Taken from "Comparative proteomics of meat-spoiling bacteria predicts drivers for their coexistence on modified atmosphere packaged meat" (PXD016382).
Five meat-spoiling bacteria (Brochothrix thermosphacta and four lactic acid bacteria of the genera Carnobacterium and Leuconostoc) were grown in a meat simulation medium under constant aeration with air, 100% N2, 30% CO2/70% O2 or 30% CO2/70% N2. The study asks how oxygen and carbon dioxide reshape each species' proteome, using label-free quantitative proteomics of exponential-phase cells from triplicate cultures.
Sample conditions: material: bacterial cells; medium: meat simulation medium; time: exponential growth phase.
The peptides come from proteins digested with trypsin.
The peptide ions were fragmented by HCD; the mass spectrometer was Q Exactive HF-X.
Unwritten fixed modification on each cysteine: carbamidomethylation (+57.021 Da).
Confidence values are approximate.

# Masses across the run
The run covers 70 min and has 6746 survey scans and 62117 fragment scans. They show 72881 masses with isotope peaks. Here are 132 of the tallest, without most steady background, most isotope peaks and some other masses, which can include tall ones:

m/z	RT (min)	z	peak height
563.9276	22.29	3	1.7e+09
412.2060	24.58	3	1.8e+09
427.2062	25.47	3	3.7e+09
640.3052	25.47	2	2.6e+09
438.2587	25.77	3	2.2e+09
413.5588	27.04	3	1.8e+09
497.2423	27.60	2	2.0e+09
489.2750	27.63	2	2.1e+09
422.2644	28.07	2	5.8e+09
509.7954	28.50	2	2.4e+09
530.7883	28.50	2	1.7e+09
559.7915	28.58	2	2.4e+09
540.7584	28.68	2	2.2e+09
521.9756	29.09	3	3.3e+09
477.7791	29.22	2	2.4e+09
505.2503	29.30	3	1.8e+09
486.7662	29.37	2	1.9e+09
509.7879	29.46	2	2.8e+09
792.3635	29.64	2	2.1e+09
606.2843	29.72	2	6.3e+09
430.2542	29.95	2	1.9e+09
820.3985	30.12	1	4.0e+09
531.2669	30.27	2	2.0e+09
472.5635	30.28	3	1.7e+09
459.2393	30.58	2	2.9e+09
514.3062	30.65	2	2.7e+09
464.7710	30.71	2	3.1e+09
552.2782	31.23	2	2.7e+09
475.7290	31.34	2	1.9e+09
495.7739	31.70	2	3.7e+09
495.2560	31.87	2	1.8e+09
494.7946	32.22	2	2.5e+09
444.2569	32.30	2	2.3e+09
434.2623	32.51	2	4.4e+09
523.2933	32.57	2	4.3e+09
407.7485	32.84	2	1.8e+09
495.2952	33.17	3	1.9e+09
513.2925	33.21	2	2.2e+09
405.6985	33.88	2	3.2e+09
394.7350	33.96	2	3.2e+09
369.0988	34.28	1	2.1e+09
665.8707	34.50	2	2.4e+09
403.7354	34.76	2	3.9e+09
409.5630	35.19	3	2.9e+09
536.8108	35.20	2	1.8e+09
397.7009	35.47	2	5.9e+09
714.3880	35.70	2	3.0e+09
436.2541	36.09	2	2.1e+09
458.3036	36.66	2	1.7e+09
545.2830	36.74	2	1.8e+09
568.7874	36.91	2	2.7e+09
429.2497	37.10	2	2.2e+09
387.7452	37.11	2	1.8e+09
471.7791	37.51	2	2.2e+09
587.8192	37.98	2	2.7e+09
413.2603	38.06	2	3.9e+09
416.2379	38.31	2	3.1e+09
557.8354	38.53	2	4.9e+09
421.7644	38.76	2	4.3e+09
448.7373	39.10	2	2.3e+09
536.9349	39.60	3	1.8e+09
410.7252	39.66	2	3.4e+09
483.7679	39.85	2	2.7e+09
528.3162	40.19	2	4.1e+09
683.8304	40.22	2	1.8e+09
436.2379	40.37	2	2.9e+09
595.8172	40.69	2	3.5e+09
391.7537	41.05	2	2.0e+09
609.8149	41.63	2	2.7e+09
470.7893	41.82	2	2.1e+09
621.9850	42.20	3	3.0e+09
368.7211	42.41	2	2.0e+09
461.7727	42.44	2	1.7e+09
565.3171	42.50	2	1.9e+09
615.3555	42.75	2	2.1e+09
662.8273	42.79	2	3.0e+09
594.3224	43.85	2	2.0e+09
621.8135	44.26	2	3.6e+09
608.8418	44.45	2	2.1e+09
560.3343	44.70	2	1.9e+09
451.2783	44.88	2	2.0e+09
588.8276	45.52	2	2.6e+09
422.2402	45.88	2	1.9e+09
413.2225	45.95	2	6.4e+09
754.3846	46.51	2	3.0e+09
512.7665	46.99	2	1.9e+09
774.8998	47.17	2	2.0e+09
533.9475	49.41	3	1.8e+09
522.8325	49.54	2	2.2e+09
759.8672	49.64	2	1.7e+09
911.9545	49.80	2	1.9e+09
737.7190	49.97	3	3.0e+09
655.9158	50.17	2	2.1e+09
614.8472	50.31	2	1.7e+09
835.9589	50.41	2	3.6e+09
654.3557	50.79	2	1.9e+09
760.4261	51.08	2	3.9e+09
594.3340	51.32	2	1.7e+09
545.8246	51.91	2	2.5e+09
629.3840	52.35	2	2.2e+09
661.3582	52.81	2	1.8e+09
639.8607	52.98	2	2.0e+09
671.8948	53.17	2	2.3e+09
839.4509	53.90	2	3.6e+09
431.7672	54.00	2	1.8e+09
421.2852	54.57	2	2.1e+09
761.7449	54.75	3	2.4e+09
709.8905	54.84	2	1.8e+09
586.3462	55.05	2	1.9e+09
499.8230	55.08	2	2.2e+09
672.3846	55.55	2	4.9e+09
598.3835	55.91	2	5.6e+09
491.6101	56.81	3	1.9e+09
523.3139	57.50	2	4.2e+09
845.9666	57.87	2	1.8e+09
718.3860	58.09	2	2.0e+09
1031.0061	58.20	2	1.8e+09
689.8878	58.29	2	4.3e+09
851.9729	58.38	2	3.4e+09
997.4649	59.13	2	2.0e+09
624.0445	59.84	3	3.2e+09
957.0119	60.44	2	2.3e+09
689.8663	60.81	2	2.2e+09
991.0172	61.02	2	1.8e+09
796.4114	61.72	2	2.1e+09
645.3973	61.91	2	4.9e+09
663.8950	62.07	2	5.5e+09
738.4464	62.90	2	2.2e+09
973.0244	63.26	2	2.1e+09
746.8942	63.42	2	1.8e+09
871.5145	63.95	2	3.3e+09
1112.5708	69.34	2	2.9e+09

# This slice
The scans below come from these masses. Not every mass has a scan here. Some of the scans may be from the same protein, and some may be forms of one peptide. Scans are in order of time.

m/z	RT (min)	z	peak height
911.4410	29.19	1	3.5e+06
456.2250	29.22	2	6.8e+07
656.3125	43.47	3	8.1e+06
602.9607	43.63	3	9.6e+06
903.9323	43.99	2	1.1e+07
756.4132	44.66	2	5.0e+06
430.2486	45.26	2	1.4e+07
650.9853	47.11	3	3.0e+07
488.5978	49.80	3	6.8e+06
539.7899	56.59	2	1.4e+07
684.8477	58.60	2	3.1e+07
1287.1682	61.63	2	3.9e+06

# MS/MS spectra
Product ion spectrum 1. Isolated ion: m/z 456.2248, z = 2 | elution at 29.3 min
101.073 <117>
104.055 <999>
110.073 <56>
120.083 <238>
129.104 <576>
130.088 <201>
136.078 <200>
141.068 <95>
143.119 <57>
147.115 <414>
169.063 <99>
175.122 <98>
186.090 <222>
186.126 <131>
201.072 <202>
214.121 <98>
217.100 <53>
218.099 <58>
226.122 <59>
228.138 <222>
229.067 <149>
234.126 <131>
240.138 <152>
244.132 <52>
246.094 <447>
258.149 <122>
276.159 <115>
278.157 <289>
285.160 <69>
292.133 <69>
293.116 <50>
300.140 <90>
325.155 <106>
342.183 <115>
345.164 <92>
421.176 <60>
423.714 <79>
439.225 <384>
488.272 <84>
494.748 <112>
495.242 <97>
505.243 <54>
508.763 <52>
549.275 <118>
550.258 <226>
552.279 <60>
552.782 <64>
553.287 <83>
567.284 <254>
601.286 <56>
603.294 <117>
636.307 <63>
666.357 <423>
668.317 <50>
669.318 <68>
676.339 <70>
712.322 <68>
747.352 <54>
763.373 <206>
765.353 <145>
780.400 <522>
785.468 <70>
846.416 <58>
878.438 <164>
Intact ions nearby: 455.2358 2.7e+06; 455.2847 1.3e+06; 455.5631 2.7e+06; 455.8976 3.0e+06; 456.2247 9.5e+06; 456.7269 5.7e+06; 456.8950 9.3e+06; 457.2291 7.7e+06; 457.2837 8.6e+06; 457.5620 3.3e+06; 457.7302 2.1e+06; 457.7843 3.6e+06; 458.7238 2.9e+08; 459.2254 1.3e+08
First choice: MNVQYEK, probability 99%
Source protein: Peptide chain release factor 3 (prfC, A0A2R7ZZD4)
Marked peaks: y1 = 147.115 | y2 = 276.159 | y3 = 439.225 | y4 = 567.284 | y5 = 666.357 | y6 = 780.400 | b2 = 246.094 | b3 = 345.164 | y1-H2O = 129.104 | y1-NH3 = 130.088 | y2-H2O = 258.149 | y4-H2O = 549.275 | y4-NH3 = 550.258 | y6-NH3 = 763.373 | b2-NH3 = 229.067 | a2 = 218.099 | int. NV-CO = 186.126 | int. NV = 214.121 | int. VQ = 228.138 | int. QY = 292.133 | int. YE = 293.116 | int. NVQ = 342.183 | int. QYE = 421.176 | immonium Q = 101.073 | immonium M = 104.055 | immonium Y = 136.078

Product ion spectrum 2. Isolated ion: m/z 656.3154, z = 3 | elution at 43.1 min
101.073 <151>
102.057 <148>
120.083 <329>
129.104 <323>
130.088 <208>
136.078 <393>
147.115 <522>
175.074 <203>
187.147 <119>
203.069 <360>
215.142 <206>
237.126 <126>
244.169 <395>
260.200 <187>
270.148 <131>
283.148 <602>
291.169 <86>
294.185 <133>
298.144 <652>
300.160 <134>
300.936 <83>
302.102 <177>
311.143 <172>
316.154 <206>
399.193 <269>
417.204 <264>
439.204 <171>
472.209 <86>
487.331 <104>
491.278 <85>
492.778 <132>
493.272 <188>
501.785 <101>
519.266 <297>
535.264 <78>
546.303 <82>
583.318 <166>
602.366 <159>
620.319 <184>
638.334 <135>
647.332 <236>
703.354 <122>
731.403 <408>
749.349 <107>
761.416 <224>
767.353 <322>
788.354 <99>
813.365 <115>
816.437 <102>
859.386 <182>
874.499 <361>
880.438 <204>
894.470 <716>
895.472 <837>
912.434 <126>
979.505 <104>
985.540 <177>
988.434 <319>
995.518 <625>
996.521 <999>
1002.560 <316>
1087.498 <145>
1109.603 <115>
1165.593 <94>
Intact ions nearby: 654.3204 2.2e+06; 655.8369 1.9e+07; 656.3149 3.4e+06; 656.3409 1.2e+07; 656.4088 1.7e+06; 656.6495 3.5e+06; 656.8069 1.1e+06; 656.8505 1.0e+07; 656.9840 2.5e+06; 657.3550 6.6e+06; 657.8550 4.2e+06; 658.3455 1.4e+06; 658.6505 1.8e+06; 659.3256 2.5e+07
First choice: MLHEYNAEVIM[Oxidation]TPMGSK, probability 98%
Source protein: Peptide chain release factor 3 (prfC, A0A2R7ZZD4)
Marked peaks: y1 = 147.115 | y3 = 291.169 | y5 = 519.266 | y6 = 620.319 | y7 = 767.353 | y8 = 880.438 | y9 = 979.505 | y12^2 = 647.332 | b6 = 788.354 | b7 = 859.386 | b8 = 988.434 | b9 = 1087.498 | y1-H2O = 129.104 | y1-NH3 = 130.088 | y7-CH4SO = 703.354 | y7-H2O = 749.349 | y8-CH4SO = 816.437 | immonium E = 102.057 | immonium Y = 136.078

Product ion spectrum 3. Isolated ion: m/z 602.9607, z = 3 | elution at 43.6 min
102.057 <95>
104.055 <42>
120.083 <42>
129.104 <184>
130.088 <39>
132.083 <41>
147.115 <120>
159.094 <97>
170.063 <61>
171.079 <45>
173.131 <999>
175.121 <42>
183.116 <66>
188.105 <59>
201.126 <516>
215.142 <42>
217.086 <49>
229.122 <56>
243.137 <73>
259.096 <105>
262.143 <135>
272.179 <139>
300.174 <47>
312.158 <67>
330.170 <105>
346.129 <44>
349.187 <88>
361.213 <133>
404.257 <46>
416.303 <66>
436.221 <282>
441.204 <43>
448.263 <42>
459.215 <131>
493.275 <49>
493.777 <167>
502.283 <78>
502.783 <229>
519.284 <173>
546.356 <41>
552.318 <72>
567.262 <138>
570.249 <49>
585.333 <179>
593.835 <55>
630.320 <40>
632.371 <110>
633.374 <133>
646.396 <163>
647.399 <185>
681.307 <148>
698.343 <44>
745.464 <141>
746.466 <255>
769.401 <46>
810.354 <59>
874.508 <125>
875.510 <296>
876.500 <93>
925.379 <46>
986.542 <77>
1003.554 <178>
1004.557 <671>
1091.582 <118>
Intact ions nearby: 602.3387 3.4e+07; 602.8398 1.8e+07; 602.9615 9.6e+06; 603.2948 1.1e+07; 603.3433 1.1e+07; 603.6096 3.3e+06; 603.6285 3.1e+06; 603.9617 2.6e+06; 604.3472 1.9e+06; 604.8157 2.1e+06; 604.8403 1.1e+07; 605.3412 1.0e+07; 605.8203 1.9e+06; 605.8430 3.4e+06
First choice: WIKPEDLDENMSSSR, probability 90%
Source protein: Peptide chain release factor 3 (prfC, A0A2R7ZZD4)
Marked peaks: y1 = 175.121 | y3 = 349.187 | y4 = 436.221 | y5 = 567.262 | y6 = 681.307 | y7 = 810.354 | y8 = 925.379 | b2 = 300.174 | b6 = 769.401 | a2 = 272.179 | immonium E = 102.057 | immonium M = 104.055 | immonium W = 159.094

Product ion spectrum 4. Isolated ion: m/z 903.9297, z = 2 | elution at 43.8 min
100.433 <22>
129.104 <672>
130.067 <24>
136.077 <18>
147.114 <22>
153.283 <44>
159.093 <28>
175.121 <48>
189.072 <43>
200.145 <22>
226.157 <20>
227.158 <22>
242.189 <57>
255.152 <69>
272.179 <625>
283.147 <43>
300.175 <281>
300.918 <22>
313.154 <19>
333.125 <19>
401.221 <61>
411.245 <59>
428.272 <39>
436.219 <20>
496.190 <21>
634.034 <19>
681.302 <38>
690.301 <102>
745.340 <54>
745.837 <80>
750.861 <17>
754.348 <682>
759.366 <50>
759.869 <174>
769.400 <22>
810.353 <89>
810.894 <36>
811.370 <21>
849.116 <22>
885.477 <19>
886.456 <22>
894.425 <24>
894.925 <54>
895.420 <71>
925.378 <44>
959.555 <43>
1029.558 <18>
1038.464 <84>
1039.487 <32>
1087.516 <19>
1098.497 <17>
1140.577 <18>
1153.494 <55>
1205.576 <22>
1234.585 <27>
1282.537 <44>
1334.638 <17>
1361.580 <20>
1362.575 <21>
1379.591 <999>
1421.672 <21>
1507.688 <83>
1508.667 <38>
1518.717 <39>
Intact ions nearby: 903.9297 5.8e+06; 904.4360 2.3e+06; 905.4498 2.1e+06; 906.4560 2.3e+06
The same neutral mass as scan 3, at another charge and at about the same time. Shared peaks include scan 3's b2, b6, y1, y4, y6, y7 and y8.
First choice: WIKPEDLDENMSSSR, probability 99%
Source protein: Peptide chain release factor 3 (prfC, A0A2R7ZZD4)
Marked peaks: y1 = 175.121 | y4 = 436.219 | y6 = 681.302 | y7 = 810.353 | y8 = 925.378 | y9 = 1038.464 | y10 = 1153.494 | y11 = 1282.537 | y12 = 1379.591 | y12^2 = 690.301 | y13 = 1507.688 | y13^2 = 754.348 | y14^2 = 810.894 | b2 = 300.175 | b3 = 428.272 | b6 = 769.400 | y12-H2O = 1361.580 | y12-NH3 = 1362.575 | y13-H2O^2 = 745.340 | y13-NH3^2 = 745.837 | b3-NH3 = 411.245 | a2 = 272.179 | precursor-H2O^2 = 894.925 | precursor-NH3^2 = 895.420 | int. KP = 226.157 | int. IK = 242.189 | int. NMS = 333.125 | immonium W = 159.093

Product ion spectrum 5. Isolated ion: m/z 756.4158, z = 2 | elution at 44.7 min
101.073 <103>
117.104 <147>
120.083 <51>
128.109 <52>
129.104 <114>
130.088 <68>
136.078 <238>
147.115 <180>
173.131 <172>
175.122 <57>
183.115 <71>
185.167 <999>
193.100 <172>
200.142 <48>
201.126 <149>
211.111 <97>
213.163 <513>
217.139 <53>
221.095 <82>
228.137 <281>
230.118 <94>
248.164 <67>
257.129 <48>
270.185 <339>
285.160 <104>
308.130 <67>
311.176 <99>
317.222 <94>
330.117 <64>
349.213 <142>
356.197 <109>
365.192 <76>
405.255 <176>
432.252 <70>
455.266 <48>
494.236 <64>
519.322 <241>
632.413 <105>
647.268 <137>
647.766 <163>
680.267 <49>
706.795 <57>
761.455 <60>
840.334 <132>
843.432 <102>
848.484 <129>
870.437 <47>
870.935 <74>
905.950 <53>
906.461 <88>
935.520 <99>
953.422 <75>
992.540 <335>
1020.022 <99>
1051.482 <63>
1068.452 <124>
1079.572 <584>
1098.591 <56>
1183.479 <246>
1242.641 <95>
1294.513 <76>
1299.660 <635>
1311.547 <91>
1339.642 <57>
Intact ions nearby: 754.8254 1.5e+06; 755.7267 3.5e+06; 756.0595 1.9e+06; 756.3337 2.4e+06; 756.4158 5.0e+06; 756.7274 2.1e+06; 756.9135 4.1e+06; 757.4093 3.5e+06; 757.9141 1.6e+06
First choice: LVGYSGSSEIGLTTK, probability 99%
Source protein: Methylated-DNA--protein-cysteine methyltransferase (MX635_10355, A0AAW8RAK1)
Marked peaks: y1 = 147.115 | y2 = 248.164 | y3 = 349.213 | y5 = 519.322 | y6 = 632.413 | y7 = 761.455 | y8 = 848.484 | y9 = 935.520 | y10 = 992.540 | y11 = 1079.572 | y12 = 1242.641 | y13 = 1299.660 | b2 = 213.163 | b3 = 270.185 | y1-H2O = 129.104 | y1-NH3 = 130.088 | a2 = 185.167 | int. GY-CO = 193.100 | int. GY = 221.095 | int. GYS = 308.130 | immonium Y = 136.078

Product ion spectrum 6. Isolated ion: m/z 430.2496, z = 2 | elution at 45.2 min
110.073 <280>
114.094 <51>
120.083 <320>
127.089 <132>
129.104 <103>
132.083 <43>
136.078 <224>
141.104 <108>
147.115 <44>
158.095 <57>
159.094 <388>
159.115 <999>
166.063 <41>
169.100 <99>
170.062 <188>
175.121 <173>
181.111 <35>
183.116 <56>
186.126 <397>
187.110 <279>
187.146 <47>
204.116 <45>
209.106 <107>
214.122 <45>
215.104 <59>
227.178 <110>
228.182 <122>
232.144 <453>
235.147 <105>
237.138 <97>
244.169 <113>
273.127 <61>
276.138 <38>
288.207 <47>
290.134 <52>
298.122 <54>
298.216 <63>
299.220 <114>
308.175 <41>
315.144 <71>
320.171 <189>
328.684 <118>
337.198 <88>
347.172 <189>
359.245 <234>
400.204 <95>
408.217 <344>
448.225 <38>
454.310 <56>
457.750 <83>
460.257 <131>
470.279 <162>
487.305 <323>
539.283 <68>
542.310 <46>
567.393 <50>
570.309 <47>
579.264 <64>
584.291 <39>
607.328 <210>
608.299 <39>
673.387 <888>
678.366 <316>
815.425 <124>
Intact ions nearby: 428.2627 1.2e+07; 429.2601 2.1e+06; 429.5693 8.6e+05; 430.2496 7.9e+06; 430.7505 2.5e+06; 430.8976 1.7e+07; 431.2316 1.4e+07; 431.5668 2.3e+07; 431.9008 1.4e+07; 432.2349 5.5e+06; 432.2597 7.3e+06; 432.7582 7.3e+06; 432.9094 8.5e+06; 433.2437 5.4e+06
First choice: SVWQALR, probability 90%
Source protein: Methylated-DNA--protein-cysteine methyltransferase (MX635_10355, A0AAW8RAK1)
Marked peaks: y1 = 175.121 | y2 = 288.207 | y3 = 359.245 | y4 = 487.305 | y5 = 673.387 | y5^2 = 337.198 | b2 = 187.110 | y1-NH3 = 158.095 | y4-NH3 = 470.279 | y5-NH3^2 = 328.684 | b2-H2O = 169.100 | a2 = 159.115 | immonium W = 159.094
Probably mixed in: NVYVHAFLDGR (3+, m/z 430.90): b2 = 214.122 | y2 = 232.144 | y3 = 347.172 | y4 = 460.257 | y5 = 607.328 | y6 = 678.366 | y7 = 815.425

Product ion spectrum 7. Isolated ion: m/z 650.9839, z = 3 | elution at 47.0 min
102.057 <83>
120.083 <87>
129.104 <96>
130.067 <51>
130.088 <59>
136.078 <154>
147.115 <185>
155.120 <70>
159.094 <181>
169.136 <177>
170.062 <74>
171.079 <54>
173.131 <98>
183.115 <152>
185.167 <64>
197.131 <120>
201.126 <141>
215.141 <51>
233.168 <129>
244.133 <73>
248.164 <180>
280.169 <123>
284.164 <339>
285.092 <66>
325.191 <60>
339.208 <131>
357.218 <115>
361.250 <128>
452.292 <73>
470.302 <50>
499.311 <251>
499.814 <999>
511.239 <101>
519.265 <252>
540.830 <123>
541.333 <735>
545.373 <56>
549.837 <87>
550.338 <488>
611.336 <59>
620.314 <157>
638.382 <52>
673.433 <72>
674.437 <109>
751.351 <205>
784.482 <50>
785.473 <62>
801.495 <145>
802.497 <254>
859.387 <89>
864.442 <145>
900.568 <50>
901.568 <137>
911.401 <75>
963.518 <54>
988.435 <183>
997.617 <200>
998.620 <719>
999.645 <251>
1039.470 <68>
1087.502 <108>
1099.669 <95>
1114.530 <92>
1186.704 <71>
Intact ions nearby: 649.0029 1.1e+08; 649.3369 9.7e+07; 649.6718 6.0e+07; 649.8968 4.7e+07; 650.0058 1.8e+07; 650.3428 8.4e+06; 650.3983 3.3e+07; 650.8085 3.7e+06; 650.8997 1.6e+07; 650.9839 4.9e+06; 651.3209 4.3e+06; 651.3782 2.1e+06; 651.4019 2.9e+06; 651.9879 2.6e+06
Relative to scan 2, this peptide measures about 15.99 Da lighter. Shared peaks include scan 2's b7, b8, b9, y1, y5 and y6. Shifted by that mass: that scan's y7 to 751.351, y8 to 864.442, y9 to 963.518.
First choice: MLHEYNAEVIMTPMGSK, probability 99%
Source protein: Peptide chain release factor 3 (prfC, A0A2R7ZZD4)
Marked peaks: y1 = 147.115 | y5 = 519.265 | y6 = 620.314 | y7 = 751.351 | y8 = 864.442 | y9 = 963.518 | b4 = 511.239 | b7 = 859.387 | b8 = 988.435 | b9 = 1087.502 | y1-H2O = 129.104 | y1-NH3 = 130.088 | immonium E = 102.057 | immonium Y = 136.078
Probably mixed in: LSTPVQQALLTK (2+, m/z 649.90): b2 = 201.126 | y2 = 248.164 | y3 = 361.250 | y5 = 545.373 | y6 = 673.433 | y7 = 801.495 | y9 = 997.617

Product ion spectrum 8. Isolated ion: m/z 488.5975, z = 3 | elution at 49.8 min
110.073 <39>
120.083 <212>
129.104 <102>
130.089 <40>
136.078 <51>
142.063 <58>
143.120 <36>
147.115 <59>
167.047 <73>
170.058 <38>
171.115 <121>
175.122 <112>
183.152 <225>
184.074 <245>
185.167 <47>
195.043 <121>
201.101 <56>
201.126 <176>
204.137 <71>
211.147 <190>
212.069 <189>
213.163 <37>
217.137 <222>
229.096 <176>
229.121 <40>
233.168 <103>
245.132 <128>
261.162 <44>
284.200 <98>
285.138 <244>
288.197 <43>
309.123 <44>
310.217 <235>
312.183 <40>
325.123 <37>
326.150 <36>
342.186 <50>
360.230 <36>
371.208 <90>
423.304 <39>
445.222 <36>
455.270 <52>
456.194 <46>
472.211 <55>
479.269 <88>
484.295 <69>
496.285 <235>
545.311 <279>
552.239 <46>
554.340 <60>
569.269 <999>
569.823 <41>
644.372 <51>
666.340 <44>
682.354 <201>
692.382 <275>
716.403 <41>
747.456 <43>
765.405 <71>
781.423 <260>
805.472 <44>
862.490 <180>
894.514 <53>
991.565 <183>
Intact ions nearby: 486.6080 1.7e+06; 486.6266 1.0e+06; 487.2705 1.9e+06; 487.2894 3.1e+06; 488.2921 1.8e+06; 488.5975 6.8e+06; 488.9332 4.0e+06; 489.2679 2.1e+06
First choice: NNPFPIVIPCHR, probability 99%
Source protein: Methylated-DNA--protein-cysteine methyltransferase (MX635_10355, A0AAW8RAK1)
Marked peaks: y1 = 175.122 | y2 = 312.183 | y3 = 472.211 | y4 = 569.269 | y4^2 = 285.138 | y5 = 682.354 | y6 = 781.423 | y7 = 894.514 | y8 = 991.565 | y8^2 = 496.285 | y9^2 = 569.823 | b2 = 229.096 | b3 = 326.150 | y4-NH3 = 552.239 | b2-NH3 = 212.069 | b3-NH3 = 309.123 | b4-NH3 = 456.194 | b6-NH3 = 666.340 | b7-NH3 = 765.405 | a2 = 201.101 | int. PI-CO = 183.152 | int. IV-CO = 185.167 | int. PI = 211.147 | int. IV = 213.163 | int. PF-CO = 217.137 | int. PF = 245.132 | int. PIV = 310.217 | int. PFP = 342.186 | int. PIVI = 423.304 | int. PFPI = 455.270 | int. PFPIV = 554.340 | immonium H = 110.073 | immonium F = 120.083

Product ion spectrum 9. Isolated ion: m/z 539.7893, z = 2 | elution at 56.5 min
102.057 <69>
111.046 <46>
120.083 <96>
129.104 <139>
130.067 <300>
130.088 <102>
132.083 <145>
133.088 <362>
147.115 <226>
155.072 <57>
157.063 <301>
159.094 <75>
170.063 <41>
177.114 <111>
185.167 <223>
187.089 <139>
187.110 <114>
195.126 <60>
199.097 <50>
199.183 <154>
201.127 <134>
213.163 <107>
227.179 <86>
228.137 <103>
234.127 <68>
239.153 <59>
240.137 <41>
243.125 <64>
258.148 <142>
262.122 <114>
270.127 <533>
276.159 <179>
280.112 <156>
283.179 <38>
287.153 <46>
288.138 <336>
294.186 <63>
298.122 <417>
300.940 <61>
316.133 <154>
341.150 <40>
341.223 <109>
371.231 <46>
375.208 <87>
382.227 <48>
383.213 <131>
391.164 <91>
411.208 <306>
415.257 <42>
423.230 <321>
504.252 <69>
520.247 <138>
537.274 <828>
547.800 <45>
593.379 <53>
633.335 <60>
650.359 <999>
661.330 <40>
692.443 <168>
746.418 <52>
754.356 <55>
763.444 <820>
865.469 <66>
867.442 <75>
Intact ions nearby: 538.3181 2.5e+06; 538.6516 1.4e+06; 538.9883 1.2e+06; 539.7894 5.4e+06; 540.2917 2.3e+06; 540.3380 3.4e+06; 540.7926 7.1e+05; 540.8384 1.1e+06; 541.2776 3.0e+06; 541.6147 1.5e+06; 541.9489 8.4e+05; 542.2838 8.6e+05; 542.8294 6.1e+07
First choice: EWLLNFEK, probability 99%
Source protein: Methylated-DNA--protein-cysteine methyltransferase (MX635_10355, A0AAW8RAK1)
Marked peaks: y1 = 147.115 | y2 = 276.159 | y3 = 423.230 | y4 = 537.274 | y5 = 650.359 | y6 = 763.444 | y6^2 = 382.227 | b2 = 316.133 | y1-H2O = 129.104 | y1-NH3 = 130.088 | y2-H2O = 258.148 | y4-NH3 = 520.247 | y5-NH3 = 633.335 | y6-NH3 = 746.418 | b2-H2O = 298.122 | b3-H2O = 411.208 | a1 = 102.057 | a2 = 288.138 | int. LL-CO = 199.183 | int. LL = 227.179 | int. LN = 228.137 | int. NF-CO = 234.127 | int. NF = 262.122 | int. LLN = 341.223 | int. LNF = 375.208 | int. NFE = 391.164 | int. LNFE = 504.252 | immonium F = 120.083 | immonium W = 159.094

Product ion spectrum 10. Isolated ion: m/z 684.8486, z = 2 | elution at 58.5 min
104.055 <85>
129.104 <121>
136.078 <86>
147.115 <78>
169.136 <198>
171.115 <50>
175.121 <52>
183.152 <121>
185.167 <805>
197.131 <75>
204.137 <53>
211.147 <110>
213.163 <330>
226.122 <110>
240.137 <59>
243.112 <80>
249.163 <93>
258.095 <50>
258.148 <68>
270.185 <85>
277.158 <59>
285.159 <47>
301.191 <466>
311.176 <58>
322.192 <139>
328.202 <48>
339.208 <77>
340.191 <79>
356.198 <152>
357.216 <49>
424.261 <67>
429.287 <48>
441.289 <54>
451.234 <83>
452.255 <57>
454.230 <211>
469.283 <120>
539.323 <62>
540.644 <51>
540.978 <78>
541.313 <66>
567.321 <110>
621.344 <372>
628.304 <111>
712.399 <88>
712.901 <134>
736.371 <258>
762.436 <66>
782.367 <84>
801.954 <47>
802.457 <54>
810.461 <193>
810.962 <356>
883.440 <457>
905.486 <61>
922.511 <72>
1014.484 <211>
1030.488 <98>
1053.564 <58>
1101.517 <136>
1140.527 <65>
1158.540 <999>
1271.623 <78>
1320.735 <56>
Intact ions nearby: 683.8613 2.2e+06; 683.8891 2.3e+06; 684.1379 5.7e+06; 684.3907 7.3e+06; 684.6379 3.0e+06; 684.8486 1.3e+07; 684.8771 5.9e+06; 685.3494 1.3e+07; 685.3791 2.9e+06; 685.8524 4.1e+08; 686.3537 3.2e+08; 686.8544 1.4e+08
First choice: LPQFTPEMFMK, probability 99%
Source protein: Peptide chain release factor 3 (prfC, A0A2R7ZZD4)
Marked peaks: y1 = 147.115 | y6 = 782.367 | y8 = 1030.488 | y9 = 1158.540 | y10^2 = 628.304 | b2 = 211.147 | b3 = 339.208 | y1-H2O = 129.104 | y9-H2O = 1140.527 | a2 = 183.152 | immonium M = 104.055

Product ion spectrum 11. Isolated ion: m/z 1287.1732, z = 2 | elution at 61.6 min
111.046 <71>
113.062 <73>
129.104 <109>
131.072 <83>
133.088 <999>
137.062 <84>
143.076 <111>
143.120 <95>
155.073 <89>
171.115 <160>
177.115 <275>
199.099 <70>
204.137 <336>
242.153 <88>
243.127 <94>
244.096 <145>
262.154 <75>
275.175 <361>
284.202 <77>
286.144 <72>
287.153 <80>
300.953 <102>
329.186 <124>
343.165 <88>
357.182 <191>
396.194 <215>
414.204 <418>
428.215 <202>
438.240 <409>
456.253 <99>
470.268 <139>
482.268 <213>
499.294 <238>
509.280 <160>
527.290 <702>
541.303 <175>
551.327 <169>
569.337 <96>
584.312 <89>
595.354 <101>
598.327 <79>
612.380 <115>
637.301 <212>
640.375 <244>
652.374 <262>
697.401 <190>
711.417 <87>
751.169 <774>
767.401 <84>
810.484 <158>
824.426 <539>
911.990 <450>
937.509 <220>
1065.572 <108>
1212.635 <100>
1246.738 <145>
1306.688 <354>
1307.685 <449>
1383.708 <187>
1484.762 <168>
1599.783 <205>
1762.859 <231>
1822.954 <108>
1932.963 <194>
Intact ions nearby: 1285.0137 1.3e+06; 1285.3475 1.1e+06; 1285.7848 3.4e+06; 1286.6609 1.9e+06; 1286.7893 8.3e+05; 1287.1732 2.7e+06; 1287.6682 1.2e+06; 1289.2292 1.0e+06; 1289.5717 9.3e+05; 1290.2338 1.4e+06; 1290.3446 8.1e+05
First choice: AVAGDIIGLYDTGNFQIGDTLYAGK selected as M+1, probability 99%
Source protein: Peptide chain release factor 3 (prfC, A0A2R7ZZD4)
Marked peaks: y2 = 204.137 | y3 = 275.175 | y4 = 438.240 | y5 = 551.327 | y6 = 652.374 | y7 = 767.401 | y8 = 824.426 | y9 = 937.509 | y10 = 1065.572 | y11 = 1212.635 | y13 = 1383.708 | y14 = 1484.762 | y15 = 1599.783 | y16 = 1762.859 | y18 = 1932.963 | b2 = 171.115 | b3 = 242.153 | b5 = 414.204 | b6 = 527.290 | b7 = 640.375 | b8 = 697.401 | b9 = 810.484 | y1-H2O = 129.104 | b5-H2O = 396.194 | b6-H2O = 509.280 | a2 = 143.120 | a6 = 499.294 | a7 = 612.380 | int. AGD = 244.096 | int. IIG = 284.202 | int. GDI = 286.144 | int. VAGD = 343.165 | int. AGDI = 357.182

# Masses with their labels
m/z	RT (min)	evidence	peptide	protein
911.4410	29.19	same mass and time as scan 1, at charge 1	MNVQYEK	prfC
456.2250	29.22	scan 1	MNVQYEK	prfC
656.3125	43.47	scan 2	MLHEYNAEVIM[Oxidation]TPMGSK	prfC
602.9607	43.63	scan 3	WIKPEDLDENMSSSR	prfC
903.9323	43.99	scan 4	WIKPEDLDENMSSSR	prfC
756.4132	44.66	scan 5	LVGYSGSSEIGLTTK	Methylated-DNA--protein-cysteine methyltransferase (A0AAW8RAK1)
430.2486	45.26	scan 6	SVWQALR	Methylated-DNA--protein-cysteine methyltransferase (A0AAW8RAK1)
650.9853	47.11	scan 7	MLHEYNAEVIMTPMGSK	prfC
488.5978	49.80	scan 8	NNPFPIVIPCHR	Methylated-DNA--protein-cysteine methyltransferase (A0AAW8RAK1)
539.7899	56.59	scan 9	EWLLNFEK	Methylated-DNA--protein-cysteine methyltransferase (A0AAW8RAK1)
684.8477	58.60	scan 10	LPQFTPEMFMK	prfC
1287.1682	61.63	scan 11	AVAGDIIGLYDTGNFQIGDTLYAGK selected as M+1	prfC

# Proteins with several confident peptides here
- Scans 1, 2, 3, 4, 7, 10 and 11: 5 peptides of Peptide chain release factor 3 (prfC, A0A2R7ZZD4). These scans cover residues 359-401, 454-470 and 474-488 of its 525 residues.
- Scans 5, 6, 8 and 9: 4 peptides of Methylated-DNA--protein-cysteine methyltransferase (MX635_10355, A0AAW8RAK1). These scans cover residues 75-81, 113-124 and 132-154 of its 163 residues.